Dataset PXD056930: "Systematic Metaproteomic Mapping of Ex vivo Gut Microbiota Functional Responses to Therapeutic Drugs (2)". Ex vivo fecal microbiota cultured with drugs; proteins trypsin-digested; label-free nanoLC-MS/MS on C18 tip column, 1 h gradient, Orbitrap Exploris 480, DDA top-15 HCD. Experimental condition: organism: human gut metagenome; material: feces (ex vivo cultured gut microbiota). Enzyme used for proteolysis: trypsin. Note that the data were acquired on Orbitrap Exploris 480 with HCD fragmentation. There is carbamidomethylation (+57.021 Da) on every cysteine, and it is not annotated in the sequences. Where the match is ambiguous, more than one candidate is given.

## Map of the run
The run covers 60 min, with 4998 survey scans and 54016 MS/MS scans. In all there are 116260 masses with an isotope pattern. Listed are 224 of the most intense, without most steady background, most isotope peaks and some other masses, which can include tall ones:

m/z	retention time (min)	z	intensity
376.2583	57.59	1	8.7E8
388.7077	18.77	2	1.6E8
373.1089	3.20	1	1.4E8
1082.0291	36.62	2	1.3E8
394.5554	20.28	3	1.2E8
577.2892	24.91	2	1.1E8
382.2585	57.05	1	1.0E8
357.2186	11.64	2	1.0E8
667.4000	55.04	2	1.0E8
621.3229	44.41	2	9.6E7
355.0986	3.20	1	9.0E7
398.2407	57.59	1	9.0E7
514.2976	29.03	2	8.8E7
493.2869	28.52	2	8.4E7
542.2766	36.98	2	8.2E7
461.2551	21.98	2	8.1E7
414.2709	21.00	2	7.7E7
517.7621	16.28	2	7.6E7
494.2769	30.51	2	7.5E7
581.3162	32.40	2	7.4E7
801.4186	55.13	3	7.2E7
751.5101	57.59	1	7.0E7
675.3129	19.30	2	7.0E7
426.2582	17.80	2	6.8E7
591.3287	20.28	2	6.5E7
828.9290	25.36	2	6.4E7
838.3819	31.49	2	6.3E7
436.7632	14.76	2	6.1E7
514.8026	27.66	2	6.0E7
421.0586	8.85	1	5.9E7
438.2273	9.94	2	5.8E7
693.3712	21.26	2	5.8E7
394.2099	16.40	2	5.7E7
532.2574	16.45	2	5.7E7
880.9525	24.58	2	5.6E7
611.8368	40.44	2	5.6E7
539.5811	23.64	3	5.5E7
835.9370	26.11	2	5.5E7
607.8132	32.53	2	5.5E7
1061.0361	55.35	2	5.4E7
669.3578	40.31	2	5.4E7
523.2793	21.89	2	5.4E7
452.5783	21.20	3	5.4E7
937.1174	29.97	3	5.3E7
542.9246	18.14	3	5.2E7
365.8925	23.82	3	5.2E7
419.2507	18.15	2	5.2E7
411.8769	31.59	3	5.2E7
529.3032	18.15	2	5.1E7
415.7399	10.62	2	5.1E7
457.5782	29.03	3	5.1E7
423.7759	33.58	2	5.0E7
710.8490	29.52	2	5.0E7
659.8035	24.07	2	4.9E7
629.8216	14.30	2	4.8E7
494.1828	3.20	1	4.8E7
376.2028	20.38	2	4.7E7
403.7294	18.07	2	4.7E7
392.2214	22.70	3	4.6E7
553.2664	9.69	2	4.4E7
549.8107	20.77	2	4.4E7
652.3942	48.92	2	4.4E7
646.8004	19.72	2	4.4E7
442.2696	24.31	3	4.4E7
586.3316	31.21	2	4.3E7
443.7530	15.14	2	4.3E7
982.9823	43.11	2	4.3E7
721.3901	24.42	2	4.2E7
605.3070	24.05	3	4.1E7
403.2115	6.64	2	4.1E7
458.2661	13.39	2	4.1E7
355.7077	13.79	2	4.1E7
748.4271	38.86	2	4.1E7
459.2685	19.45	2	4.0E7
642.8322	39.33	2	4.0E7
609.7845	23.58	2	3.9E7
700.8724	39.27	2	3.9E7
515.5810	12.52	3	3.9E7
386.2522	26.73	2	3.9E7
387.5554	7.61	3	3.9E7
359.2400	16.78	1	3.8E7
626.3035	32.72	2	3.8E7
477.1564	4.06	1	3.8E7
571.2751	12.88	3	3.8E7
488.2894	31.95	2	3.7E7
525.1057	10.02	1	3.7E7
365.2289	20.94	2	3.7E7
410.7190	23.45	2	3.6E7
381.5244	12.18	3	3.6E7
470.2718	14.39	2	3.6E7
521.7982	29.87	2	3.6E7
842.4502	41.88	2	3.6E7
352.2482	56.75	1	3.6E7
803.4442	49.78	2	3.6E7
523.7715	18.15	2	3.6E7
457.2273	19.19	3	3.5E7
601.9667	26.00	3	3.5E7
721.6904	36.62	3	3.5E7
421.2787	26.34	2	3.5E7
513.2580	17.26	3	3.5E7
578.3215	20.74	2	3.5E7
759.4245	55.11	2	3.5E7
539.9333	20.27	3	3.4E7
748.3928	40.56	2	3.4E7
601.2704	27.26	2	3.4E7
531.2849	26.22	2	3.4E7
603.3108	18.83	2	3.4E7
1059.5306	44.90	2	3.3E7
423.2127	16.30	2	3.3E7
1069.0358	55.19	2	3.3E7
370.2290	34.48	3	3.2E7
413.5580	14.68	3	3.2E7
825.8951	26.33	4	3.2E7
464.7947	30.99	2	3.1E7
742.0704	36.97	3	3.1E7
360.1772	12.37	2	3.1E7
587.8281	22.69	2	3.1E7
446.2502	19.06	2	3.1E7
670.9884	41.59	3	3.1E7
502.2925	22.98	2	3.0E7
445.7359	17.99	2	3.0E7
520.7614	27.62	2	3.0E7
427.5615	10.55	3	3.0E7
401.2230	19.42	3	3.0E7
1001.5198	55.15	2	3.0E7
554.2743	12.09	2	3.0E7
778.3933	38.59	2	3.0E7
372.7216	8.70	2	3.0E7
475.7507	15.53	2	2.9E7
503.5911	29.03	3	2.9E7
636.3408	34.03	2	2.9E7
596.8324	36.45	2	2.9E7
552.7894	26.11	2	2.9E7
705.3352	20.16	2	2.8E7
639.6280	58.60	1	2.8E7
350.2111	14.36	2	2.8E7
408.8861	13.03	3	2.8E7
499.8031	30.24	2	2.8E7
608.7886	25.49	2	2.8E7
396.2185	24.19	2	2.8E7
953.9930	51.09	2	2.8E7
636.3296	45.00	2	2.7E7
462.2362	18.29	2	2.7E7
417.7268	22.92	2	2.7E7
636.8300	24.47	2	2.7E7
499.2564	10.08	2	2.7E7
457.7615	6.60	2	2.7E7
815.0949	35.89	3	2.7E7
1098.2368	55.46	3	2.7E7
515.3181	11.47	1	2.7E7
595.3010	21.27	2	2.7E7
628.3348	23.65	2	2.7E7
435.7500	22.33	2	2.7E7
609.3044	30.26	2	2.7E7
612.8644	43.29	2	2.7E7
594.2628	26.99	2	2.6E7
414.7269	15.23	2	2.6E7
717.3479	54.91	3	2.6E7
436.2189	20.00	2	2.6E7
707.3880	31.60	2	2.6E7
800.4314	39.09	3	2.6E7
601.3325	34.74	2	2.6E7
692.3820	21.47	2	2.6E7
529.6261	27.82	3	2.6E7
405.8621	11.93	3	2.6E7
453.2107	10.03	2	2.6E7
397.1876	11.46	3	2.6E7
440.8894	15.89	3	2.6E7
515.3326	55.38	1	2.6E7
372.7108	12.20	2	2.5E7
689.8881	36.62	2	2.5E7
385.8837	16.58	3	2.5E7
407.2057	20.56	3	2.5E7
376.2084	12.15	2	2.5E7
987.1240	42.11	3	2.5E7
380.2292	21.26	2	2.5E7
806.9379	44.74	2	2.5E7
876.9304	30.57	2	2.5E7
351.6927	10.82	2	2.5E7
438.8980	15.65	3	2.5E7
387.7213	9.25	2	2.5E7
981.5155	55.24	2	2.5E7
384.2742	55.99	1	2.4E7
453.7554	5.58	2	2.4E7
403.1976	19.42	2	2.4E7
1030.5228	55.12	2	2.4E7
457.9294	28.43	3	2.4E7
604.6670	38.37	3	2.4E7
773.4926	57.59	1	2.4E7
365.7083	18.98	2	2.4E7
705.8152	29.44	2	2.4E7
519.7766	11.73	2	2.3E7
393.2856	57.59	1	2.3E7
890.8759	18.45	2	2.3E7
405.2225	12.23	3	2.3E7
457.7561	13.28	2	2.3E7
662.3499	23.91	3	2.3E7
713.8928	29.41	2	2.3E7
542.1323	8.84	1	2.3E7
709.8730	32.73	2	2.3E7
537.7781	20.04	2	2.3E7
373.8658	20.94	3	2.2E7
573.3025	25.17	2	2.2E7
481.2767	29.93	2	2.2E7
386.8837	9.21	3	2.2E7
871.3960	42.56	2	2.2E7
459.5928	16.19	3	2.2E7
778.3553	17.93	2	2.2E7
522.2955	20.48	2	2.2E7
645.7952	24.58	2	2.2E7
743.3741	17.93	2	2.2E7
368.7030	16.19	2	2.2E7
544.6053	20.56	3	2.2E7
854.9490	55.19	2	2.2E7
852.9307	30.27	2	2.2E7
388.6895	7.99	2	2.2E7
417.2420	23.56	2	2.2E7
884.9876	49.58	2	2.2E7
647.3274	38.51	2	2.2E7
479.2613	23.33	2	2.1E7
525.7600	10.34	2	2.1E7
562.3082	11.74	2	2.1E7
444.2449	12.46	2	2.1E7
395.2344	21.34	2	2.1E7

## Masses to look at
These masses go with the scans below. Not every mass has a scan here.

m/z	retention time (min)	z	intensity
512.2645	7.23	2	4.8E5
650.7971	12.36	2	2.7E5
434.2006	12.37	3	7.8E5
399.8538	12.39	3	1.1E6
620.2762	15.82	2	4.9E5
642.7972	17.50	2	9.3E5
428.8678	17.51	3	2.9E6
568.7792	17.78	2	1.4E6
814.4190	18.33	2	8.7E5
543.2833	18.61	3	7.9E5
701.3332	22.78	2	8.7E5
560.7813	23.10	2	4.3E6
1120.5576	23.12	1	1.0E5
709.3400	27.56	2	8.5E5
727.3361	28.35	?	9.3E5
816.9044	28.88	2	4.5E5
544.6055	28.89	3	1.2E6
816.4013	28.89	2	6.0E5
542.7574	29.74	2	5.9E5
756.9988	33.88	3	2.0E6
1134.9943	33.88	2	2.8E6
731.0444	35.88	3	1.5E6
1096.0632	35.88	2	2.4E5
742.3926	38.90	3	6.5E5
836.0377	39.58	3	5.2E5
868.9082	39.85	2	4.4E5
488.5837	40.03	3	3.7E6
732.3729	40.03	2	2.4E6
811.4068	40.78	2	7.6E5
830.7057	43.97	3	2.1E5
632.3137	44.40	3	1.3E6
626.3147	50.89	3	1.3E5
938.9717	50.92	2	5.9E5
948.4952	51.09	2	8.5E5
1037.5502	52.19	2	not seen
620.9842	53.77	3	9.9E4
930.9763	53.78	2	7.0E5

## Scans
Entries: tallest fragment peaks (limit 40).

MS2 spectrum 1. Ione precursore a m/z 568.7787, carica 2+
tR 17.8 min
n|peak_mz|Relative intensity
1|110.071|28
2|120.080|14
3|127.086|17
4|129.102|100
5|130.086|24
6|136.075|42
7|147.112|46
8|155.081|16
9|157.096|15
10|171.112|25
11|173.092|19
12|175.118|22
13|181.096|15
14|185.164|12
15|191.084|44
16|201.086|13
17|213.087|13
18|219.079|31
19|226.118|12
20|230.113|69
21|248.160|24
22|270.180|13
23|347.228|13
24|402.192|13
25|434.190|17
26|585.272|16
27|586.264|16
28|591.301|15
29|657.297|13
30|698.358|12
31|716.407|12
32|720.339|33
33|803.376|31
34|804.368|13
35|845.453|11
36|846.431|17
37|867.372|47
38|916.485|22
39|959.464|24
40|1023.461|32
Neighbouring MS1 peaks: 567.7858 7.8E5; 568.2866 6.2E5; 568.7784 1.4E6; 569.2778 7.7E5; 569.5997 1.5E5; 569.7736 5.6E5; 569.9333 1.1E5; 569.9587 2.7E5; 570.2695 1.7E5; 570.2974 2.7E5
Fragment matches: 147.112 y_1 | 248.160 y_2 | 347.228 y_3 | 591.301 y_5 | 720.339 y_6 | 867.372 y_7 | 434.190 y_7++ | 1023.461 y_9 | 171.112 b_2 | 270.180 b_3 | 129.102 y_1-H2O | 130.086 y_1-NH3 | 803.376 y_7-CH4SO | 402.192 y_7-CH4SO++ | 959.464 y_9-CH4SO | 657.297 b_6-H2O
Ranking:
  LGVM[Oxidation]EEDVTK (99%)

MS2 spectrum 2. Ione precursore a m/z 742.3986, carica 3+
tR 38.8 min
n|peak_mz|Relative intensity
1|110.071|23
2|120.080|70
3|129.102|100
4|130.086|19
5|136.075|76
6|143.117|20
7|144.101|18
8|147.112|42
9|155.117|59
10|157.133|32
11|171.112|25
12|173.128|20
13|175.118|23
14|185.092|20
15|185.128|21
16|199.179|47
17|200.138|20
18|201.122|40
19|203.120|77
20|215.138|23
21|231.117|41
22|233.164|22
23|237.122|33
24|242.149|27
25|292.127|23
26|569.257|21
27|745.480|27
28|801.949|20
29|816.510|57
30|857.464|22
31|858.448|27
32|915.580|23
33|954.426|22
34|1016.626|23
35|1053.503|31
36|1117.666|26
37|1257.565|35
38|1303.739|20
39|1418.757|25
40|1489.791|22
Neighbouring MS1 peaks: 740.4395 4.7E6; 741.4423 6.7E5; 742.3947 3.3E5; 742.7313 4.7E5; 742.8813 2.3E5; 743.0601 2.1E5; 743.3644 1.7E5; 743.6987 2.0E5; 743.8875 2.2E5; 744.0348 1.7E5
Fragment matches: 147.112 y_1 | 745.480 y_6 | 816.510 y_7 | 915.580 y_8 | 1016.626 y_9 | 1117.666 y_10 | 1303.739 y_12 | 1418.757 y_13 | 1489.791 y_14 | 801.949 y_15++ | 231.117 b_2 | 129.102 y_1-H2O | 130.086 y_1-NH3 | 857.464 y_16-NH3++ | 203.120 a_2 | 143.117 VA-CO internal | 157.133 LA-CO internal | 171.112 VA internal | 173.128 TV-CO internal | 185.128 LA internal | 201.122 TV internal | 242.149 QL internal | 292.127 YQ internal | 120.080 immonium F | 136.075 immonium Y
Ranking:
  VMTYQLADGETTVAFVRPVK (90%)

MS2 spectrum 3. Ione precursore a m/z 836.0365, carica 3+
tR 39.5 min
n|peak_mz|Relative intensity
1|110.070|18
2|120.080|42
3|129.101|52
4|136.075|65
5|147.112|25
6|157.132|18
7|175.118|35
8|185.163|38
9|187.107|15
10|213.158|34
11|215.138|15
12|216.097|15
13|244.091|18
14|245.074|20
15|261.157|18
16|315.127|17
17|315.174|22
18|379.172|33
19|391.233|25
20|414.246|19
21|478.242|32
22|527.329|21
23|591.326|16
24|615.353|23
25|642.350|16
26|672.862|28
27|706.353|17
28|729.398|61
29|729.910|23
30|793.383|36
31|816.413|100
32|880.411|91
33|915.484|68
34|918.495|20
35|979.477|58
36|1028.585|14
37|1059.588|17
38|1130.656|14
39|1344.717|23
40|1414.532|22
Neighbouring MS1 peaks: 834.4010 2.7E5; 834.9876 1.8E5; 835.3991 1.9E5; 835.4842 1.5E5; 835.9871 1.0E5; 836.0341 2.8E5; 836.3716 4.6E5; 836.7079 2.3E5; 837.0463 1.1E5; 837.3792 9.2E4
Fragment matches: 175.118 y_1 | 379.172 y_3 | 478.242 y_4 | 591.326 y_5 | 706.353 y_6 | 793.383 y_7 | 880.411 y_8 | 979.477 y_9 | 1414.532 b_13 | 315.174 y_3-CH4SO | 414.246 y_4-CH4SO | 527.329 y_5-CH4SO | 642.350 y_6-CH4SO | 816.413 y_8-CH4SO | 915.484 y_9-CH4SO | 120.080 immonium F | 136.075 immonium Y
Ranking:
  AASNESFGYNEDEIVSSDIVGM[Oxidation]R (90%)

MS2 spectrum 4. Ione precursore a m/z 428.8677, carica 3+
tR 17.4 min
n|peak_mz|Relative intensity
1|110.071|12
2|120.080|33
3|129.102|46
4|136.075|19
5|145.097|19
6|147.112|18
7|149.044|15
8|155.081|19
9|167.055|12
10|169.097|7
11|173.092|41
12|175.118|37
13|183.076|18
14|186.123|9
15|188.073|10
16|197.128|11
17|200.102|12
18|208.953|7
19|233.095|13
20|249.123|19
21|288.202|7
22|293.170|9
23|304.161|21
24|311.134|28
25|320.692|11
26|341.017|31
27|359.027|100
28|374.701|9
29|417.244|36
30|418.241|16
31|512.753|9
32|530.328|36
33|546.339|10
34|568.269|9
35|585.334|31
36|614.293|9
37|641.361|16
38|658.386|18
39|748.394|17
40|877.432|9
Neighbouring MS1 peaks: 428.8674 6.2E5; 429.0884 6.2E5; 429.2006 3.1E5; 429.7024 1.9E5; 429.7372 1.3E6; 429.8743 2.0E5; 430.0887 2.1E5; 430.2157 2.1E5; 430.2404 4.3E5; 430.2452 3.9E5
Fragment matches: 175.118 y_1 | 418.241 y_4 | 546.339 y_5 | 748.394 y_7 | 374.701 y_7++ | 877.432 y_8 | 512.753 y_9++ | 568.269 y_10-H2O++ | 233.095 a_2 | 120.080 immonium F
Ranking:
  MEFESDKSVGR (99%)

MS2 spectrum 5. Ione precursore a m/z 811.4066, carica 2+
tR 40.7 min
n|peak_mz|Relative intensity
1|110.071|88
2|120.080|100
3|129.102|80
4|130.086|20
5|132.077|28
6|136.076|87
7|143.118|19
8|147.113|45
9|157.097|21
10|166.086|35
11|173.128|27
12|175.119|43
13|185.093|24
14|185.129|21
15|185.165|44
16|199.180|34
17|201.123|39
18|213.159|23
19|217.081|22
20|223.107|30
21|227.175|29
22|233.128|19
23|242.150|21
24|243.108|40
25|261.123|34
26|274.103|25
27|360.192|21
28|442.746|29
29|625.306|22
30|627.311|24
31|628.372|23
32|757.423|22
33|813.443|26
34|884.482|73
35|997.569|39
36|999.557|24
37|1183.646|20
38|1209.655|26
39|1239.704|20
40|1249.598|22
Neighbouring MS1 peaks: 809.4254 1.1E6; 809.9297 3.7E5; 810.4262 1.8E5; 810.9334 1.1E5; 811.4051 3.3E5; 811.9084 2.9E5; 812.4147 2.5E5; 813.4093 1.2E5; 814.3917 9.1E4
Fragment matches: 166.086 y_1 | 223.107 y_2 | 628.372 b_6 | 813.443 b_8 | 884.482 b_9 | 442.746 b_9++ | 997.569 b_10 | 274.103 ADS internal | 120.080 immonium F
Ranking:
  KGTEIVANAIADSEGF (90%)

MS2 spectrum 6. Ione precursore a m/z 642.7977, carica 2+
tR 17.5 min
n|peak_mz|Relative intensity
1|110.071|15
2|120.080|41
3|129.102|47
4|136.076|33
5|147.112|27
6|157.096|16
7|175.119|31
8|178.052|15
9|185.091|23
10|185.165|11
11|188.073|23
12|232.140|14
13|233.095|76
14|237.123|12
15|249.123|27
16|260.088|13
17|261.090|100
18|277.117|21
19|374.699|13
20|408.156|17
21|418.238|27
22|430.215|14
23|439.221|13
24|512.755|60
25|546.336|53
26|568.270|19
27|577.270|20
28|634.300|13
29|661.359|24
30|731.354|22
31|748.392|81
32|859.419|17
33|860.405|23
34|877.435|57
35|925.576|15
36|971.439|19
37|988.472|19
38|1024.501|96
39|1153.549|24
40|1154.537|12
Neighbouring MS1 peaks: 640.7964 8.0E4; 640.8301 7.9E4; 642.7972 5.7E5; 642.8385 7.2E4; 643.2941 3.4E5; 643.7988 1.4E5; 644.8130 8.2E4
Same neutral mass as scan 4, at another charge and at about the same time. Recurring here: that scan's y_1, y_4, y_5, y_7, y_7++, y_8 and y_9++.
Fragment matches: 175.119 y_1 | 232.140 y_2 | 418.238 y_4 | 546.336 y_5 | 661.359 y_6 | 748.392 y_7 | 374.699 y_7++ | 877.435 y_8 | 439.221 y_8++ | 1024.501 y_9 | 512.755 y_9++ | 1153.549 y_10 | 577.270 y_10++ | 261.090 b_2 | 408.156 b_3 | 859.419 y_8-H2O | 860.405 y_8-NH3 | 430.215 y_8-H2O++ | 568.270 y_10-H2O++ | 233.095 a_2 | 129.102 VG-CO internal | 157.096 VG internal | 249.123 EF-CO internal | 277.117 EF internal | 120.080 immonium F
Ranking:
  MEFESDKSVGR (99%)

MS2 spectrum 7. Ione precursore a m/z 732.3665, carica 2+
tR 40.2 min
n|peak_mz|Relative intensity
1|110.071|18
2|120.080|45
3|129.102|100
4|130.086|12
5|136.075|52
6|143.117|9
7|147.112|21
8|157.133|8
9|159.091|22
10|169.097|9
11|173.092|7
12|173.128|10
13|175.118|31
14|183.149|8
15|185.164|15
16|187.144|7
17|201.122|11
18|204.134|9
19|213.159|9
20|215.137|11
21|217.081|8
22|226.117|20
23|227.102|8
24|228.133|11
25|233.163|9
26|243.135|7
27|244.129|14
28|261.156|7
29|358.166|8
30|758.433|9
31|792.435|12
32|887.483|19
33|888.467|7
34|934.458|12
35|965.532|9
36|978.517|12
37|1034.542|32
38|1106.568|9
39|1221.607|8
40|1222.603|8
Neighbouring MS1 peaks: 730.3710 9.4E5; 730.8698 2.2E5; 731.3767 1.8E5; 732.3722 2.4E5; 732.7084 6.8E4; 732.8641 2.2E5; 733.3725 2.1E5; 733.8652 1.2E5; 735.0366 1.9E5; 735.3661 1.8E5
Fragment matches: 175.118 y_1 | 758.433 y_6 | 887.483 y_7 | 1034.542 y_8 | 120.080 immonium F
Ranking:
  ADDKFEDLILER (90%)

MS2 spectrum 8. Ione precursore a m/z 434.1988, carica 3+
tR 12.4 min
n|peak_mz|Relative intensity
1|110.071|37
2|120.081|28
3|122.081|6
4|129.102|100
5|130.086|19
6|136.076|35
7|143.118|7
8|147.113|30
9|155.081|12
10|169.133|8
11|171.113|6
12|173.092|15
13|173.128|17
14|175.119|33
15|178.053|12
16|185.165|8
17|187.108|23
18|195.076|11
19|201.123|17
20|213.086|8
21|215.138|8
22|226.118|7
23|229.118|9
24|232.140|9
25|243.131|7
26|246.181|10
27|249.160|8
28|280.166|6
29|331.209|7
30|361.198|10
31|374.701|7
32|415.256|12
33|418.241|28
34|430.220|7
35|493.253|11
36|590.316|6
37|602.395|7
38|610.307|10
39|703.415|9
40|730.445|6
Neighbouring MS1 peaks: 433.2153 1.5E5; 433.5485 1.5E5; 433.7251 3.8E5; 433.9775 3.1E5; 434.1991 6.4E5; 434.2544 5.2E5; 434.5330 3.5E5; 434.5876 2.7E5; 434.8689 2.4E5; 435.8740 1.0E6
Compared with scan 4, the neutral mass is about 15.99 Da heavier. Recurring here: scan 4's y_1, y_4 and y_7++.
Fragment matches: 175.119 y_1 | 232.140 y_2 | 331.209 y_3 | 418.241 y_4 | 374.701 y_7++ | 430.220 y_8-H2O++ | 213.086 b_2-CH4SO | 120.081 immonium F
Ranking:
  M[Oxidation]EFESDKSVGR (99%)

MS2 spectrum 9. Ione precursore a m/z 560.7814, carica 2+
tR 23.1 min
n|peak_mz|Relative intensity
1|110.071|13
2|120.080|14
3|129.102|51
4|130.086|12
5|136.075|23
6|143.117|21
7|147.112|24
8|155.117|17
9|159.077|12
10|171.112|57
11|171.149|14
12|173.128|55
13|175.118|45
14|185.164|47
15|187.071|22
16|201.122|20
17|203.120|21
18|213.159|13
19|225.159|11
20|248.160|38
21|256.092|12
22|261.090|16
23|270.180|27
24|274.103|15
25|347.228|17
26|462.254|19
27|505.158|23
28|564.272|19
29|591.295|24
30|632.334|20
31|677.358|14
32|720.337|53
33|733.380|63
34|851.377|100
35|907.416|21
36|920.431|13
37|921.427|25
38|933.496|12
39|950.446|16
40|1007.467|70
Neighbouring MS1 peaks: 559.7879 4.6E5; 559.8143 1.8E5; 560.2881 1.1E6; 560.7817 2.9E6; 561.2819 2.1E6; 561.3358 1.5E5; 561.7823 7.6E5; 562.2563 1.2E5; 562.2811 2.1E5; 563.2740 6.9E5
Relative to scan 1, the neutral mass is about 15.99 Da lighter. Shared peaks include scan 1's b_2, b_3, y_1, y_2, y_3, y_5 and y_6. Shifted by that mass: that scan's y_7 to 851.377, y_9 to 1007.467.
Fragment matches: 147.112 y_1 | 248.160 y_2 | 347.228 y_3 | 462.254 y_4 | 591.295 y_5 | 720.337 y_6 | 851.377 y_7 | 950.446 y_8 | 1007.467 y_9 | 171.112 b_2 | 270.180 b_3 | 129.102 y_1-H2O | 130.086 y_1-NH3 | 143.117 a_2 | 173.128 VT-CO internal | 201.122 VT internal | 261.090 ME internal | 505.158 MEED internal
Ranking:
  LGVMEEDVTK (99%)

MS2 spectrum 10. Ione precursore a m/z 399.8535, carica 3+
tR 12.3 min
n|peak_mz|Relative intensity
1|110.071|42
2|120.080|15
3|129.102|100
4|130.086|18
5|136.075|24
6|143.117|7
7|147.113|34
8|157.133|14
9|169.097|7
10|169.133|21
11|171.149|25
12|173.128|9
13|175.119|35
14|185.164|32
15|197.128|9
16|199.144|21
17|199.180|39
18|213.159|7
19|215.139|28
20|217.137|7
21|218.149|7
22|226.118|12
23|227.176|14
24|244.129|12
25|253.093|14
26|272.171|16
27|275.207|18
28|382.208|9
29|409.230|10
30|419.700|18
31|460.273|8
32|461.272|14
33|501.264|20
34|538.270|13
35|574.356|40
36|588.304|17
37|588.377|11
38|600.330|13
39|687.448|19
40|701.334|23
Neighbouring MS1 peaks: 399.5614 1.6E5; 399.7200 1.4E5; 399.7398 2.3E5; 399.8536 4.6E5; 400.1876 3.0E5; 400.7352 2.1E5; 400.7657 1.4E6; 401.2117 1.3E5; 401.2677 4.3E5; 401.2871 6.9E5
Fragment matches: 175.119 y_1 | 272.171 y_2 | 409.230 y_3 | 538.270 y_4 | 701.334 y_5 | 419.700 y_6++ | 217.137 a_2 | 110.071 immonium H | 136.075 immonium Y
Ranking:
  LMDHYEHPR (99%)

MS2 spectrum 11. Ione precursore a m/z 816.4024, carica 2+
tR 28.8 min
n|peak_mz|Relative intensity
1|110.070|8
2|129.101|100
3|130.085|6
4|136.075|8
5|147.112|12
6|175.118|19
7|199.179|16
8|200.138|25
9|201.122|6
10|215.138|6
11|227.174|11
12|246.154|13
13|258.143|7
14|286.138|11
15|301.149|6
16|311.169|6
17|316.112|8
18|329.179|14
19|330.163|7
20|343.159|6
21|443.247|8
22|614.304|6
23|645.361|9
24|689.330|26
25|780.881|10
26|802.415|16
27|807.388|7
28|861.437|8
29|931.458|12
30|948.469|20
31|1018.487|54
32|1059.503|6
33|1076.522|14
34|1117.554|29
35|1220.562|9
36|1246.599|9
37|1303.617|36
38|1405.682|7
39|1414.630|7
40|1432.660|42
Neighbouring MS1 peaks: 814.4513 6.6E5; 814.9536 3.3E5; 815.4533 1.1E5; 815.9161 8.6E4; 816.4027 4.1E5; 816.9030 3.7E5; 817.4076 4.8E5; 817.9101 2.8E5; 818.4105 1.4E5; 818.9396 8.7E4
Fragment matches: 175.118 y_1 | 246.154 y_2 | 689.330 y_6 | 802.415 y_7 | 931.458 y_8 | 1018.487 y_9 | 1117.554 y_10 | 1246.599 y_11 | 1303.617 y_12 | 1432.660 y_13 | 780.881 y_14++ | 200.138 b_2 | 329.179 b_3 | 614.304 b_6 | 311.169 b_3-H2O | 807.388 precursor-H2O++ | 258.143 KE internal | 286.138 GEV internal | 316.112 EGE internal | 330.163 SEI internal
Ranking:
  AKEGEVSEIGAWEAR (99%)

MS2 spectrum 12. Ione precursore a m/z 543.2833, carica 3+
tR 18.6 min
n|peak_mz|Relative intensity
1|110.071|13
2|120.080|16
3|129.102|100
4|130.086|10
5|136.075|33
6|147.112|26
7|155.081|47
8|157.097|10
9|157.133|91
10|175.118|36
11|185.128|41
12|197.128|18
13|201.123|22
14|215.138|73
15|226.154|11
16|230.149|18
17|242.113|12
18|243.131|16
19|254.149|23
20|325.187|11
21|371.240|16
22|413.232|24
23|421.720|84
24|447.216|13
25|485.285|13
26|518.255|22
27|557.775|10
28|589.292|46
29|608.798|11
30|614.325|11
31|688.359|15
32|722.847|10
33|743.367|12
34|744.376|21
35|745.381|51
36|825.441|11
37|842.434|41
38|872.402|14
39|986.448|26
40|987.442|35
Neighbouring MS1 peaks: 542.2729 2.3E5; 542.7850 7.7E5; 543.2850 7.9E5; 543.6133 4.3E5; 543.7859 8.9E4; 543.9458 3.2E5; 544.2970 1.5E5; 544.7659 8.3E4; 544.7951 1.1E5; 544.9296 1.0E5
Fragment matches: 175.118 y_1 | 371.240 y_3 | 485.285 y_4 | 614.325 y_5 | 743.367 y_6 | 872.402 y_7 | 986.448 y_8 | 557.775 y_9++ | 185.128 b_2 | 413.232 b_4 | 157.133 a_2
Ranking:
  ALEVTKNEEENPVR (99%)
Probable second peptide in the scan: ELPGVAAANDK (2+, m/z 542.79): 147.112 y_1 | 243.131 b_2 | 447.216 y_4 | 518.255 y_5 | 589.292 y_6 | 688.359 y_7 | 745.381 y_8 | 842.434 y_9

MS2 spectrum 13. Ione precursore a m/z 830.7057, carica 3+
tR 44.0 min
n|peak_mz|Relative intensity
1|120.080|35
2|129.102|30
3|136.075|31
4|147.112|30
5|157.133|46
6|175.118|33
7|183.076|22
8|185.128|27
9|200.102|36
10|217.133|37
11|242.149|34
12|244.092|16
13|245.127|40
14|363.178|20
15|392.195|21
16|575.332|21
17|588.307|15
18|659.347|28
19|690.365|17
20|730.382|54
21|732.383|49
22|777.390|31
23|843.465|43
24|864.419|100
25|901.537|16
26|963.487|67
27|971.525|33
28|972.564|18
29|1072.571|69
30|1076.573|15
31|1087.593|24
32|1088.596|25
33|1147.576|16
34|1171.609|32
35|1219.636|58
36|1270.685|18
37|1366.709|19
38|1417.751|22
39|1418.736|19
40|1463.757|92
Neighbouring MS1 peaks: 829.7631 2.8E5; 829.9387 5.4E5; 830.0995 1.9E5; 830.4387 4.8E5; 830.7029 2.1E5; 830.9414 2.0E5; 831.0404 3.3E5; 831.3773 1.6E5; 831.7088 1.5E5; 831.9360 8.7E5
Against scan 3, this peptide measures about 15.99 Da lighter. Recurring here: scan 3's y_1. Moved by the same mass: scan 3's y_3 to 363.178, y_5 to 575.332, y_7 to 777.390, y_8 to 864.419, y_9 to 963.487.
Fragment matches: 175.118 y_1 | 363.178 y_3 | 575.332 y_5 | 777.390 y_7 | 864.419 y_8 | 963.487 y_9 | 1076.573 y_10 | 120.080 immonium F | 136.075 immonium Y
Ranking:
  AASNESFGYNEDEIVSSDIVGMR (90%)

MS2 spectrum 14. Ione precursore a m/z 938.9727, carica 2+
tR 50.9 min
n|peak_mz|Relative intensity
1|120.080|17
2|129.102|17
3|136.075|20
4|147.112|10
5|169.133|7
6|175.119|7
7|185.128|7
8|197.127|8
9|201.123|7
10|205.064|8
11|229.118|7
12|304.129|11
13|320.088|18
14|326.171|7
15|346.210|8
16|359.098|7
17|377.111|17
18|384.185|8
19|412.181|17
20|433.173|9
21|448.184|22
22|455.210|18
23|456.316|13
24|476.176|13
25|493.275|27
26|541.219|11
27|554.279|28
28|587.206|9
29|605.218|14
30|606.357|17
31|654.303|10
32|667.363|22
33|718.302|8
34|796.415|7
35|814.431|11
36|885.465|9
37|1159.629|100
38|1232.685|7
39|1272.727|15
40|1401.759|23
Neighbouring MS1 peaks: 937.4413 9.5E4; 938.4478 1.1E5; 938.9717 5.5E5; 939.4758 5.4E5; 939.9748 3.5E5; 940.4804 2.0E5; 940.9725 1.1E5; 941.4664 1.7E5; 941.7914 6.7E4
Fragment matches: 147.112 y_1 | 346.210 y_3 | 493.275 y_4 | 606.357 y_5 | 1159.629 y_10 | 1272.727 y_11 | 1401.759 y_12 | 320.088 b_3 | 377.111 b_4 | 476.176 b_5 | 605.218 b_6 | 718.302 b_7 | 129.102 y_1-H2O | 359.098 b_4-H2O | 412.181 b_5-CH4SO | 541.219 b_6-CH4SO | 587.206 b_6-H2O | 654.303 b_7-CH4SO | 448.184 a_5 | 169.133 PV-CO internal | 197.127 PV internal | 201.123 VE-CO internal | 205.064 M[Oxidation]G internal | 229.118 VE internal | 304.129 M[Oxidation]GV internal | 326.171 PVE internal | 433.173 M[Oxidation]GVE internal | 455.210 PVEE internal | 554.279 PVEEV internal | 667.363 PVEEVI internal | 120.080 immonium F
Ranking:
  GDM[Oxidation]GVEIPVEEVIFAQK (99%)

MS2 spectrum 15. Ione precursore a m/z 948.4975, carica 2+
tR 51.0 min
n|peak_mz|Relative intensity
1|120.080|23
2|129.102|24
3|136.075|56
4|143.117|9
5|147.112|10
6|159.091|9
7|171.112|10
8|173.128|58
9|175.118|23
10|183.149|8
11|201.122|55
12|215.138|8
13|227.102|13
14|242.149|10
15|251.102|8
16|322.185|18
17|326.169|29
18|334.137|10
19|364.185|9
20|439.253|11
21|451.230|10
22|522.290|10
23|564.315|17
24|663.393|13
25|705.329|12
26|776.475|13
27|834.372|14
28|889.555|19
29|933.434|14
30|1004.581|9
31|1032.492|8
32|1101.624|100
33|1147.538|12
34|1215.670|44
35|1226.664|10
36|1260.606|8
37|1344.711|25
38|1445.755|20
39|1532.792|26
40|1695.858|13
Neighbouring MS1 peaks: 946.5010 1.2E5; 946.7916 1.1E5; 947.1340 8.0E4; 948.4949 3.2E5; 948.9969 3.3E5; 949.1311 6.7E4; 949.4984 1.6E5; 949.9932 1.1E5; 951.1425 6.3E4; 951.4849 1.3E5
Fragment matches: 175.118 y_1 | 322.185 y_2 | 451.230 y_3 | 564.315 y_4 | 663.393 y_5 | 776.475 y_6 | 889.555 y_7 | 1004.581 y_8 | 1101.624 y_9 | 1215.670 y_10 | 1344.711 y_11 | 1532.792 y_13 | 1695.858 y_14 | 201.122 b_2 | 364.185 b_3 | 1445.755 b_13 | 173.128 a_2 | 251.102 YS internal | 326.169 PDL internal | 439.253 PDLL internal | 120.080 immonium F | 136.075 immonium Y
Ranking:
  TVYSTENPDLLVLEFR (90%)

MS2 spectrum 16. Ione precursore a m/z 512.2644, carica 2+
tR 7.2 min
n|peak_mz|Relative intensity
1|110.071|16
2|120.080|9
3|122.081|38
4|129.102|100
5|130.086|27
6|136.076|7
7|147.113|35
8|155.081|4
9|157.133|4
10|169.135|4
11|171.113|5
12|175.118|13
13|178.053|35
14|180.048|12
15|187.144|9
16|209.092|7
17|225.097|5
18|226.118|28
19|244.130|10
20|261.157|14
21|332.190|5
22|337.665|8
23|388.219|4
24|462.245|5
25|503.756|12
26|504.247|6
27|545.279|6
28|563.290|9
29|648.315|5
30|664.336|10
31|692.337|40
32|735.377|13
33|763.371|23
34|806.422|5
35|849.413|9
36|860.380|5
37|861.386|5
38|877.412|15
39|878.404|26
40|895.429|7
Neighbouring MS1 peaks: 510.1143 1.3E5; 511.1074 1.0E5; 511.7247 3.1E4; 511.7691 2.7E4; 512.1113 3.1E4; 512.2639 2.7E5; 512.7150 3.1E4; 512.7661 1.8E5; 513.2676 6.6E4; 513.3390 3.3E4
Fragment matches: 147.113 y_1 | 261.157 y_2 | 332.190 y_3 | 462.245 b_4 | 563.290 b_5 | 692.337 b_6 | 763.371 b_7 | 877.412 b_8 | 129.102 y_1-H2O | 130.086 y_1-NH3 | 244.130 y_2-NH3 | 849.413 y_8-H2O | 545.279 b_5-H2O | 337.665 b_6-H2O++ | 860.380 b_8-NH3 | 664.336 a_6 | 735.377 a_7 | 503.756 precursor-NH3++ | 120.080 immonium F | 861.386 b_8-NH3 isotope
Ranking:
  RTFGTEANK (90%)

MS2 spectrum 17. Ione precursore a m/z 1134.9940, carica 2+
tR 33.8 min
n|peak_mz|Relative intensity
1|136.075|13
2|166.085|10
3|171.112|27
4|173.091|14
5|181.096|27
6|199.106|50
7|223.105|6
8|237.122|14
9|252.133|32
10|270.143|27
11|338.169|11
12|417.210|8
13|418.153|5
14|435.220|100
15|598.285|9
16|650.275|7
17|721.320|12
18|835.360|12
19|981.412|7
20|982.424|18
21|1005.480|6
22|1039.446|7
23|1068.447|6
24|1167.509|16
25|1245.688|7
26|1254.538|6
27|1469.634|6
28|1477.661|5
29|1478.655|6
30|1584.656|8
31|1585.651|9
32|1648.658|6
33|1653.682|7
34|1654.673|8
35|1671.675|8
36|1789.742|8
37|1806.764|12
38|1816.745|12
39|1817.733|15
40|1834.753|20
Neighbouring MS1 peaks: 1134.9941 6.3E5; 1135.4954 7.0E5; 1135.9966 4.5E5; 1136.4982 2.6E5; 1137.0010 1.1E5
Fragment matches: 166.085 y_1 | 237.122 y_2 | 338.169 y_3 | 435.220 y_4 | 598.285 y_5 | 721.320 b_7 | 835.360 b_8 | 982.424 b_9 | 1039.446 b_10 | 1167.509 b_11 | 1254.538 b_12 | 1469.634 b_14 | 1584.656 b_15 | 1671.675 b_16 | 1834.753 b_17 | 417.210 y_4-H2O | 1653.682 b_16-H2O | 1654.673 b_16-NH3 | 1816.745 b_17-H2O | 1817.733 b_17-NH3 | 1806.764 a_17 | 171.112 PT-CO internal | 173.091 TA internal | 181.096 PT-H2O internal | 199.106 PT internal | 252.133 PTA-H2O internal | 270.143 PTA internal | 418.153 STND internal | 136.075 immonium Y | 1585.651 b_15 isotope
Ranking:
  VSPNDHANFGQSTNDSYPTAF (99%)

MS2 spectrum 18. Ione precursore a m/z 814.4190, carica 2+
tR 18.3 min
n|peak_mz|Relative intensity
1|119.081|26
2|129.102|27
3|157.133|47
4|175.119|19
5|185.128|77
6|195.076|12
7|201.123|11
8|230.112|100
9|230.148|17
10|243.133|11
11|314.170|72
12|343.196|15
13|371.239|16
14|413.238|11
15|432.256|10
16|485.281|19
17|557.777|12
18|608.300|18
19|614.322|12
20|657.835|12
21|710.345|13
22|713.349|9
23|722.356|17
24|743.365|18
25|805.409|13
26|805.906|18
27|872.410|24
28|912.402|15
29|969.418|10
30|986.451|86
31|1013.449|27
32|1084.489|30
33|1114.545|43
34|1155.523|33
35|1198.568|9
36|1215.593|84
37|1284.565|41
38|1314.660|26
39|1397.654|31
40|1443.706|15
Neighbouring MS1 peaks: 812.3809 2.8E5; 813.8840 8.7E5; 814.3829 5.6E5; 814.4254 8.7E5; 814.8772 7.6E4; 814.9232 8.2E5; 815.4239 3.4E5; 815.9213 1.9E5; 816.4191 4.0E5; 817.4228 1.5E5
Same neutral mass as scan 12, at another charge and at about the same time. Shared peaks include scan 12's y_1, y_3, y_4, y_5, y_6, y_7, y_8 and y_9++.
Fragment matches: 175.119 y_1 | 371.239 y_3 | 485.281 y_4 | 614.322 y_5 | 743.365 y_6 | 872.410 y_7 | 986.451 y_8 | 1114.545 y_9 | 557.777 y_9++ | 1215.593 y_10 | 608.300 y_10++ | 1314.660 y_11 | 657.835 y_11++ | 1443.706 y_12 | 722.356 y_12++ | 185.128 b_2 | 314.170 b_3 | 413.238 b_4 | 969.418 y_8-NH3 | 1198.568 y_10-NH3 | 713.349 y_12-H2O++ | 157.133 a_2 | 805.409 precursor-H2O++ | 805.906 precursor-NH3++ | 201.123 VT internal | 230.148 TK internal | 243.133 LE internal
Ranking:
  ALEVTKNEEENPVR (99%)
Probable second peptide in the scan: TQIEAATSDYDREK (2+, m/z 813.88): 230.112 b_2 | 343.196 b_3 | 432.256 y_3 | 710.345 y_5 | 912.402 y_7 | 1013.449 y_8 | 1084.489 y_9 | 1155.523 y_10 | 1284.565 y_11 | 1397.654 y_12

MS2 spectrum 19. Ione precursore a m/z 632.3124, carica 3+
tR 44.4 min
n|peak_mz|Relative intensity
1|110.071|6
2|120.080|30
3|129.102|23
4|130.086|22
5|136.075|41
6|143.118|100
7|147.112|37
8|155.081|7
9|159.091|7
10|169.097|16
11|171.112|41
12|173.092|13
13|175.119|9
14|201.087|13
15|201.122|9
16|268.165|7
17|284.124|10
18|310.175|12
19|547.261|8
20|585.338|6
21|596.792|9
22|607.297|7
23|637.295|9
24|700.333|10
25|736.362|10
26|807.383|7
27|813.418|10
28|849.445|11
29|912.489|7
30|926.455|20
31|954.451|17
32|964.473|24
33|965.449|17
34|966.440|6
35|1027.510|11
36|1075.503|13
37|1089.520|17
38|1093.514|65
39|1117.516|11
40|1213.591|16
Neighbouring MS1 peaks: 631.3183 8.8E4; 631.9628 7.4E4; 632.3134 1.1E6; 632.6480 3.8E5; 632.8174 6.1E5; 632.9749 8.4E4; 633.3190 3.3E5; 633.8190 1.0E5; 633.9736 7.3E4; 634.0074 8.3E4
Fragment matches: 175.119 y_1 | 700.333 y_6 | 813.418 y_7 | 912.489 y_8 | 1027.510 y_9 | 1213.591 y_10 | 607.297 y_10++ | 201.087 b_2 | 173.092 a_2 | 110.071 immonium H | 159.091 immonium W
Ranking:
  EAVDPAVWDVISHETAR (90%)

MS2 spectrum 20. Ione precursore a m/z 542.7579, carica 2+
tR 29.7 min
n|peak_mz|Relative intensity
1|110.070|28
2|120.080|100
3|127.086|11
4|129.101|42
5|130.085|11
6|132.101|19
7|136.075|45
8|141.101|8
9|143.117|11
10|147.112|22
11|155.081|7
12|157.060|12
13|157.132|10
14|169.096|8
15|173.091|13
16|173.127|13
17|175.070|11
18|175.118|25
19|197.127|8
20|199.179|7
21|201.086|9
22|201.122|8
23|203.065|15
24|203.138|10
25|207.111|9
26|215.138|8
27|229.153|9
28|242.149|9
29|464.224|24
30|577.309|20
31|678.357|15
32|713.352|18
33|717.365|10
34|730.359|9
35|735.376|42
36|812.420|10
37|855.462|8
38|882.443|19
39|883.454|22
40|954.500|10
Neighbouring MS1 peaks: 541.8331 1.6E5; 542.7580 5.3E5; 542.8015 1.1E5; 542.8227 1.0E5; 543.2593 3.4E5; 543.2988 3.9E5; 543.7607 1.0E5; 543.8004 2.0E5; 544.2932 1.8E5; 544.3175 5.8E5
Fragment matches: 175.118 y_1 | 464.224 y_4 | 577.309 y_5 | 678.357 y_6 | 735.376 y_7 | 882.443 y_8 | 203.065 b_2 | 717.365 y_7-H2O | 175.070 a_2 | 197.127 TL-H2O internal | 215.138 TL internal | 120.080 immonium F
Ranking:
  SDFGTLTMGR (99%)

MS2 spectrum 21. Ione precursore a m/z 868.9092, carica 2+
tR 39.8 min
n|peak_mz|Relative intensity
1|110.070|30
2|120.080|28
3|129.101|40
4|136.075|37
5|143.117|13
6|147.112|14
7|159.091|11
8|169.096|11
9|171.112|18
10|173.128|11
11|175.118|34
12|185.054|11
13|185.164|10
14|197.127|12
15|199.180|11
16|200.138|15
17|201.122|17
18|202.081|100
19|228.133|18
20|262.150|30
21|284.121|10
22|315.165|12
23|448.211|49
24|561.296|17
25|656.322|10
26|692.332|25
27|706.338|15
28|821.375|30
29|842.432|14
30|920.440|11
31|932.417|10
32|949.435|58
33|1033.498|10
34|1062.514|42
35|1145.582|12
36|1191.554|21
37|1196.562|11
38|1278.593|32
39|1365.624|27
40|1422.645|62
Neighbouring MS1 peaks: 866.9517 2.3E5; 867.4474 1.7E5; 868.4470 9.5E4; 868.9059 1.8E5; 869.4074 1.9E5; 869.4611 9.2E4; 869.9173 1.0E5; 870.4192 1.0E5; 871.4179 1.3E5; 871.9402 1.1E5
Fragment matches: 175.118 y_1 | 262.150 y_2 | 448.211 y_4 | 561.296 y_5 | 692.332 y_6 | 821.375 y_7 | 949.435 y_8 | 1062.514 y_9 | 1191.554 y_10 | 1278.593 y_11 | 1365.624 y_12 | 1422.645 y_13 | 202.081 b_2 | 315.165 b_3 | 932.417 y_8-NH3 | 185.054 b_2-NH3 | 143.117 LG-CO internal | 171.112 LG internal | 200.138 NL-CO internal | 228.133 NL internal
Ranking:
  SNLGSSEIQEMIGESR (99%)

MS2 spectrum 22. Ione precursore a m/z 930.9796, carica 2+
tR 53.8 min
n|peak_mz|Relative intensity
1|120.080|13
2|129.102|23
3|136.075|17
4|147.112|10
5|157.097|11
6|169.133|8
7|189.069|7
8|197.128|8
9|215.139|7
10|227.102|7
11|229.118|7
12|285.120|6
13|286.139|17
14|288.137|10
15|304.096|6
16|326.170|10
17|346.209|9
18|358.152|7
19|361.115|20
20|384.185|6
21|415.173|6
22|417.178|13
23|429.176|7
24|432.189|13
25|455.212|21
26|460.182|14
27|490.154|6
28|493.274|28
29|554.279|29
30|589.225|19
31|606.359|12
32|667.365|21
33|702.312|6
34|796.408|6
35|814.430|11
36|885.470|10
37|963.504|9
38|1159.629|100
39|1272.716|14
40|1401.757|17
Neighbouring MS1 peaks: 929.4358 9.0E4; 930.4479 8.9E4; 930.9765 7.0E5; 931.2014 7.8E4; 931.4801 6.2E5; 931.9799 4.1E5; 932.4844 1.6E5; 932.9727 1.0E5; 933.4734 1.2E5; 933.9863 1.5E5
Relative to scan 14, the neutral mass is about 15.99 Da lighter. Recurring here: that scan's y_1, y_3, y_4, y_5, y_10, y_11 and y_12. Shifted by that mass: scan 14's b_3 to 304.096, b_4 to 361.115, b_5 to 460.182, b_6 to 589.225, b_7 to 702.312.
Fragment matches: 147.112 y_1 | 346.209 y_3 | 493.274 y_4 | 606.359 y_5 | 963.504 y_8 | 1159.629 y_10 | 1272.716 y_11 | 1401.757 y_12 | 304.096 b_3 | 361.115 b_4 | 460.182 b_5 | 589.225 b_6 | 702.312 b_7 | 129.102 y_1-H2O | 432.189 a_5 | 157.097 GV internal | 169.133 PV-CO internal | 189.069 MG internal | 197.128 PV internal | 229.118 VE internal | 286.139 GVE internal | 288.137 MGV internal | 326.170 PVE internal | 417.178 MGVE internal | 455.212 PVEE internal | 554.279 PVEEV internal | 667.365 PVEEVI internal | 120.080 immonium F
Ranking:
  GDMGVEIPVEEVIFAQK (99%)

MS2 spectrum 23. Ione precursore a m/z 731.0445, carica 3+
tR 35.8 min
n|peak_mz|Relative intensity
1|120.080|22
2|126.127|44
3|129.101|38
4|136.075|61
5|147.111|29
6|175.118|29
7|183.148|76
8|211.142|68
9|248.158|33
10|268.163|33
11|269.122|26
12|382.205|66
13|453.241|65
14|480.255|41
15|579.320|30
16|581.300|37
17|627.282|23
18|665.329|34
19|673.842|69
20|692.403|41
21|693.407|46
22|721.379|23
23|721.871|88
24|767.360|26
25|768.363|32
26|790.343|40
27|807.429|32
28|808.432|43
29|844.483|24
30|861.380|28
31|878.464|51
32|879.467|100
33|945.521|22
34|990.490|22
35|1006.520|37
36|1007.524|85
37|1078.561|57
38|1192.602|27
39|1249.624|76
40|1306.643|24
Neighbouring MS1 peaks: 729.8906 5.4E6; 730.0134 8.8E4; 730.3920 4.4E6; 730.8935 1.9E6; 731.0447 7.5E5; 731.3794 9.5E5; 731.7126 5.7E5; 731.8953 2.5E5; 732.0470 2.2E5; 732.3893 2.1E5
Fragment matches: 147.111 y_1 | 248.158 y_2 | 844.483 y_7 | 627.282 b_5 | 790.343 b_6 | 861.380 b_7 | 129.101 y_1-H2O | 120.080 immonium F | 136.075 immonium Y
Ranking:
  IHNDFYAQSSALQQQLVTK (90%)

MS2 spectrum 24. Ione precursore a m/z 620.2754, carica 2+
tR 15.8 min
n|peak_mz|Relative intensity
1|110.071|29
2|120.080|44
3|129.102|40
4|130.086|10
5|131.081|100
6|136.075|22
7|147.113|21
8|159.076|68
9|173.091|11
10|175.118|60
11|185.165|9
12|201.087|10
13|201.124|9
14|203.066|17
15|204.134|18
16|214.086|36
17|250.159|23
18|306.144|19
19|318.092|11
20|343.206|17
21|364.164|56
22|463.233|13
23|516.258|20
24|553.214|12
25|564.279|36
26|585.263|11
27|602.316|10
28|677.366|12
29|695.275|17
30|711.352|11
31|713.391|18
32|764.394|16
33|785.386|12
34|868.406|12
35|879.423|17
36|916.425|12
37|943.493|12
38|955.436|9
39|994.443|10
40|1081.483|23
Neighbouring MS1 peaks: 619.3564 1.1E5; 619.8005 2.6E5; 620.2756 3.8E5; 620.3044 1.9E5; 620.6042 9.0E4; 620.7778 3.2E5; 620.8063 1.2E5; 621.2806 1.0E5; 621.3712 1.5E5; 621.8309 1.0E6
Fragment matches: 147.113 y_1 | 204.134 y_2 | 364.164 y_3 | 463.233 y_4 | 564.279 y_5 | 677.366 y_6 | 764.394 y_7 | 879.423 y_8 | 994.443 y_9 | 1081.483 y_10 | 159.076 b_2 | 129.102 y_1-H2O | 130.086 y_1-NH3 | 131.081 a_2 | 201.124 SI internal | 203.066 SD internal | 318.092 SDD internal
Ranking:
  SASDDSITVCGK (99%)

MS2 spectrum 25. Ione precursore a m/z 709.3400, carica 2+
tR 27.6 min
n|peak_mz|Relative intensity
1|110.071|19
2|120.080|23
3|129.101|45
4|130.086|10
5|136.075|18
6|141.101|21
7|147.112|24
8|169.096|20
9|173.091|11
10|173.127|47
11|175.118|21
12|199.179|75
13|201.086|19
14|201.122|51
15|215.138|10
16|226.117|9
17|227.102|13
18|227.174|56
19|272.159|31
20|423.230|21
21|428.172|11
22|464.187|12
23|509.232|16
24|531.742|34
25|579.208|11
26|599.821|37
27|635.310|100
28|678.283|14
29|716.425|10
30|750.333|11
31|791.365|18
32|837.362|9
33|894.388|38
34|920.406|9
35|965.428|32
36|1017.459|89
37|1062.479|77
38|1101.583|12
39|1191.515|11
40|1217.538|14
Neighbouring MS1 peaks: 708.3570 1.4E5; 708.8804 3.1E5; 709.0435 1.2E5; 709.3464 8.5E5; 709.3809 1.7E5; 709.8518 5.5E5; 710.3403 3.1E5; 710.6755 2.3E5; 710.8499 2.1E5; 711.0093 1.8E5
Fragment matches: 175.118 y_1 | 464.187 y_3 | 678.283 y_5 | 791.365 y_6 | 920.406 y_7 | 1017.459 y_8 | 509.232 y_8++ | 1217.538 y_10 | 201.122 b_2 | 272.159 b_3 | 173.127 a_2
Ranking:
  SLAEPELVDECR (90%)

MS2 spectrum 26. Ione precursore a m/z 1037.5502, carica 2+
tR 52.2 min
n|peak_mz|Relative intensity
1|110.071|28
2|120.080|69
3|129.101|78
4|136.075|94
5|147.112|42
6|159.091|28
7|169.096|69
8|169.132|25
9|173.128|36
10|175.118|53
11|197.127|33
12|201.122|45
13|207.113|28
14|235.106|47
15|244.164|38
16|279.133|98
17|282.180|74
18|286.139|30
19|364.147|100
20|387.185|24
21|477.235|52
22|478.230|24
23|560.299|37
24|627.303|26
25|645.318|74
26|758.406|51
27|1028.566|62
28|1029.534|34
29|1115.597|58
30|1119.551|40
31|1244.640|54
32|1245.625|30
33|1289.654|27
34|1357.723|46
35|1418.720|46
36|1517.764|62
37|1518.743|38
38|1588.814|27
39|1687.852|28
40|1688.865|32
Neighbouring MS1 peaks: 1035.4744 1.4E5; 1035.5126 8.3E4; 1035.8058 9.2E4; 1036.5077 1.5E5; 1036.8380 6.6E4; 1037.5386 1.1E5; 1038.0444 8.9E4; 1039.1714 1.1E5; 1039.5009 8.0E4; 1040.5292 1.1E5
Fragment matches: 147.112 y_1 | 244.164 y_2 | 1119.551 y_10 | 1289.654 y_12 | 1418.720 y_13 | 1588.814 y_15 | 201.122 b_2 | 387.185 b_4 | 129.101 y_1-H2O | 173.128 a_2 | 286.139 GEV internal | 120.080 immonium F
Ranking:
  SIGEVGLEAVESGEVNIFPK (85%)

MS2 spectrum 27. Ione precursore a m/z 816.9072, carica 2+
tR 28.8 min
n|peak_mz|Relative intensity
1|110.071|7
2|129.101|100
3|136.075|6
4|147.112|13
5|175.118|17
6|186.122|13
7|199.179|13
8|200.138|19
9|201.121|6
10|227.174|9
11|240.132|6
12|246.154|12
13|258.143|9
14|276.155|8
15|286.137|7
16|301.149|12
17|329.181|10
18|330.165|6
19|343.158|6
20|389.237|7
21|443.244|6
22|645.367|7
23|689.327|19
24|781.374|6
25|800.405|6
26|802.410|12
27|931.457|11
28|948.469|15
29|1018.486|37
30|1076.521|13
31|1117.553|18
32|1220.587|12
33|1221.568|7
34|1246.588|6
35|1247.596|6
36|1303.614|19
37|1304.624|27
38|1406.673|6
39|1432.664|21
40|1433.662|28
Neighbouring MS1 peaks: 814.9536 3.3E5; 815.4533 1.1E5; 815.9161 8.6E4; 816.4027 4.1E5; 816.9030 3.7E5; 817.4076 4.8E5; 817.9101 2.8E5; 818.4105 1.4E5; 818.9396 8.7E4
Fragment matches: 175.118 y_1 | 246.154 y_2 | 689.327 y_6 | 802.410 y_7 | 931.457 y_8 | 1018.486 y_9 | 1117.553 y_10 | 1246.588 y_11 | 1303.614 y_12 | 1432.664 y_13 | 200.138 b_2 | 329.181 b_3 | 286.137 GEV internal | 330.165 SEI internal | 1247.596 y_11 isotope | 1304.624 y_12 isotope | 1433.662 y_13 isotope
Ranking:
  AKEGEVSEIGAWEAR selected as M+1 (99%)

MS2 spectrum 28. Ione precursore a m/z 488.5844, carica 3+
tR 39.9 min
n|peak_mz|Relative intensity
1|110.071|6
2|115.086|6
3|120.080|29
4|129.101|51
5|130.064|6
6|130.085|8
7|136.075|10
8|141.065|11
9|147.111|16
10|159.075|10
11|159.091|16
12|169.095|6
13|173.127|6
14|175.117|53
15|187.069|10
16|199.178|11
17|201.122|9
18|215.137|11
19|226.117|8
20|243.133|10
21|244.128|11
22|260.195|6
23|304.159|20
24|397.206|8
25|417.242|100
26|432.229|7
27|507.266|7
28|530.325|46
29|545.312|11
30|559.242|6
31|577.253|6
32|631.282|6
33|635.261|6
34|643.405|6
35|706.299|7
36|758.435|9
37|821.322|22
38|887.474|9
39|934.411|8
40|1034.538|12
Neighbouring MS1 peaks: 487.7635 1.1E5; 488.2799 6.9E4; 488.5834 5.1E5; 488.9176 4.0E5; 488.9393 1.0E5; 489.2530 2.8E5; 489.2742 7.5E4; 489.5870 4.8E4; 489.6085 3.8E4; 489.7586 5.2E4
Same neutral mass as scan 7, at another charge and at about the same time. Recurring here: scan 7's y_1, y_6, y_7 and y_8.
Fragment matches: 175.117 y_1 | 304.159 y_2 | 417.242 y_3 | 530.325 y_4 | 643.405 y_5 | 758.435 y_6 | 887.474 y_7 | 1034.538 y_8 | 187.069 b_2 | 577.253 b_5 | 706.299 b_6 | 821.322 b_7 | 934.411 b_8 | 559.242 b_5-H2O | 159.075 a_2 | 215.137 LE-CO internal | 243.133 LE internal | 244.128 DK internal | 120.080 immonium F
Ranking:
  ADDKFEDLILER (99%)

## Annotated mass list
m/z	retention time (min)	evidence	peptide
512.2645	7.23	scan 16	RTFGTEANK
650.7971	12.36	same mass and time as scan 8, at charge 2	M[Oxidation]EFESDKSVGR
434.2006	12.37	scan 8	M[Oxidation]EFESDKSVGR
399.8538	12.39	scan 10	LMDHYEHPR
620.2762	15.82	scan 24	SASDDSITVCGK
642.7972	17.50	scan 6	MEFESDKSVGR
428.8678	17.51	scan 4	MEFESDKSVGR
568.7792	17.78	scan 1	LGVM[Oxidation]EEDVTK
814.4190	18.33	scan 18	ALEVTKNEEENPVR
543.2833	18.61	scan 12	ALEVTKNEEENPVR
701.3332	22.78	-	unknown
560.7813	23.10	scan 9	LGVMEEDVTK
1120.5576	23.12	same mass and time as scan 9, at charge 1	LGVMEEDVTK
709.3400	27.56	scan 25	SLAEPELVDECR
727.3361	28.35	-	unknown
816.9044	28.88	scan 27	AKEGEVSEIGAWEAR selected as M+1
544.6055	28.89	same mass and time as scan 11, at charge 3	AKEGEVSEIGAWEAR
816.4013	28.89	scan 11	AKEGEVSEIGAWEAR
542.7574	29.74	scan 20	SDFGTLTMGR
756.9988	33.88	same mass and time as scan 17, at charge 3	VSPNDHANFGQSTNDSYPTAF
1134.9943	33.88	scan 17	VSPNDHANFGQSTNDSYPTAF
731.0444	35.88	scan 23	IHNDFYAQSSALQQQLVTK
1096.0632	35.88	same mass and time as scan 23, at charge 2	IHNDFYAQSSALQQQLVTK
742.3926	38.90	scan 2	VMTYQLADGETTVAFVRPVK
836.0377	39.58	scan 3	AASNESFGYNEDEIVSSDIVGM[Oxidation]R
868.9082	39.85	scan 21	SNLGSSEIQEMIGESR
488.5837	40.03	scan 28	ADDKFEDLILER
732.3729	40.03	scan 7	ADDKFEDLILER
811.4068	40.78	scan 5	KGTEIVANAIADSEGF
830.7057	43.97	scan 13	AASNESFGYNEDEIVSSDIVGMR
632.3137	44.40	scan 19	EAVDPAVWDVISHETAR
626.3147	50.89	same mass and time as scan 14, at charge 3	GDM[Oxidation]GVEIPVEEVIFAQK
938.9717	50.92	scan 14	GDM[Oxidation]GVEIPVEEVIFAQK
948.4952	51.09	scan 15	TVYSTENPDLLVLEFR
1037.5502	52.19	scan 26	SIGEVGLEAVESGEVNIFPK
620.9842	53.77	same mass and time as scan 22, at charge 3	GDMGVEIPVEEVIFAQK
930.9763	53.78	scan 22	GDMGVEIPVEEVIFAQK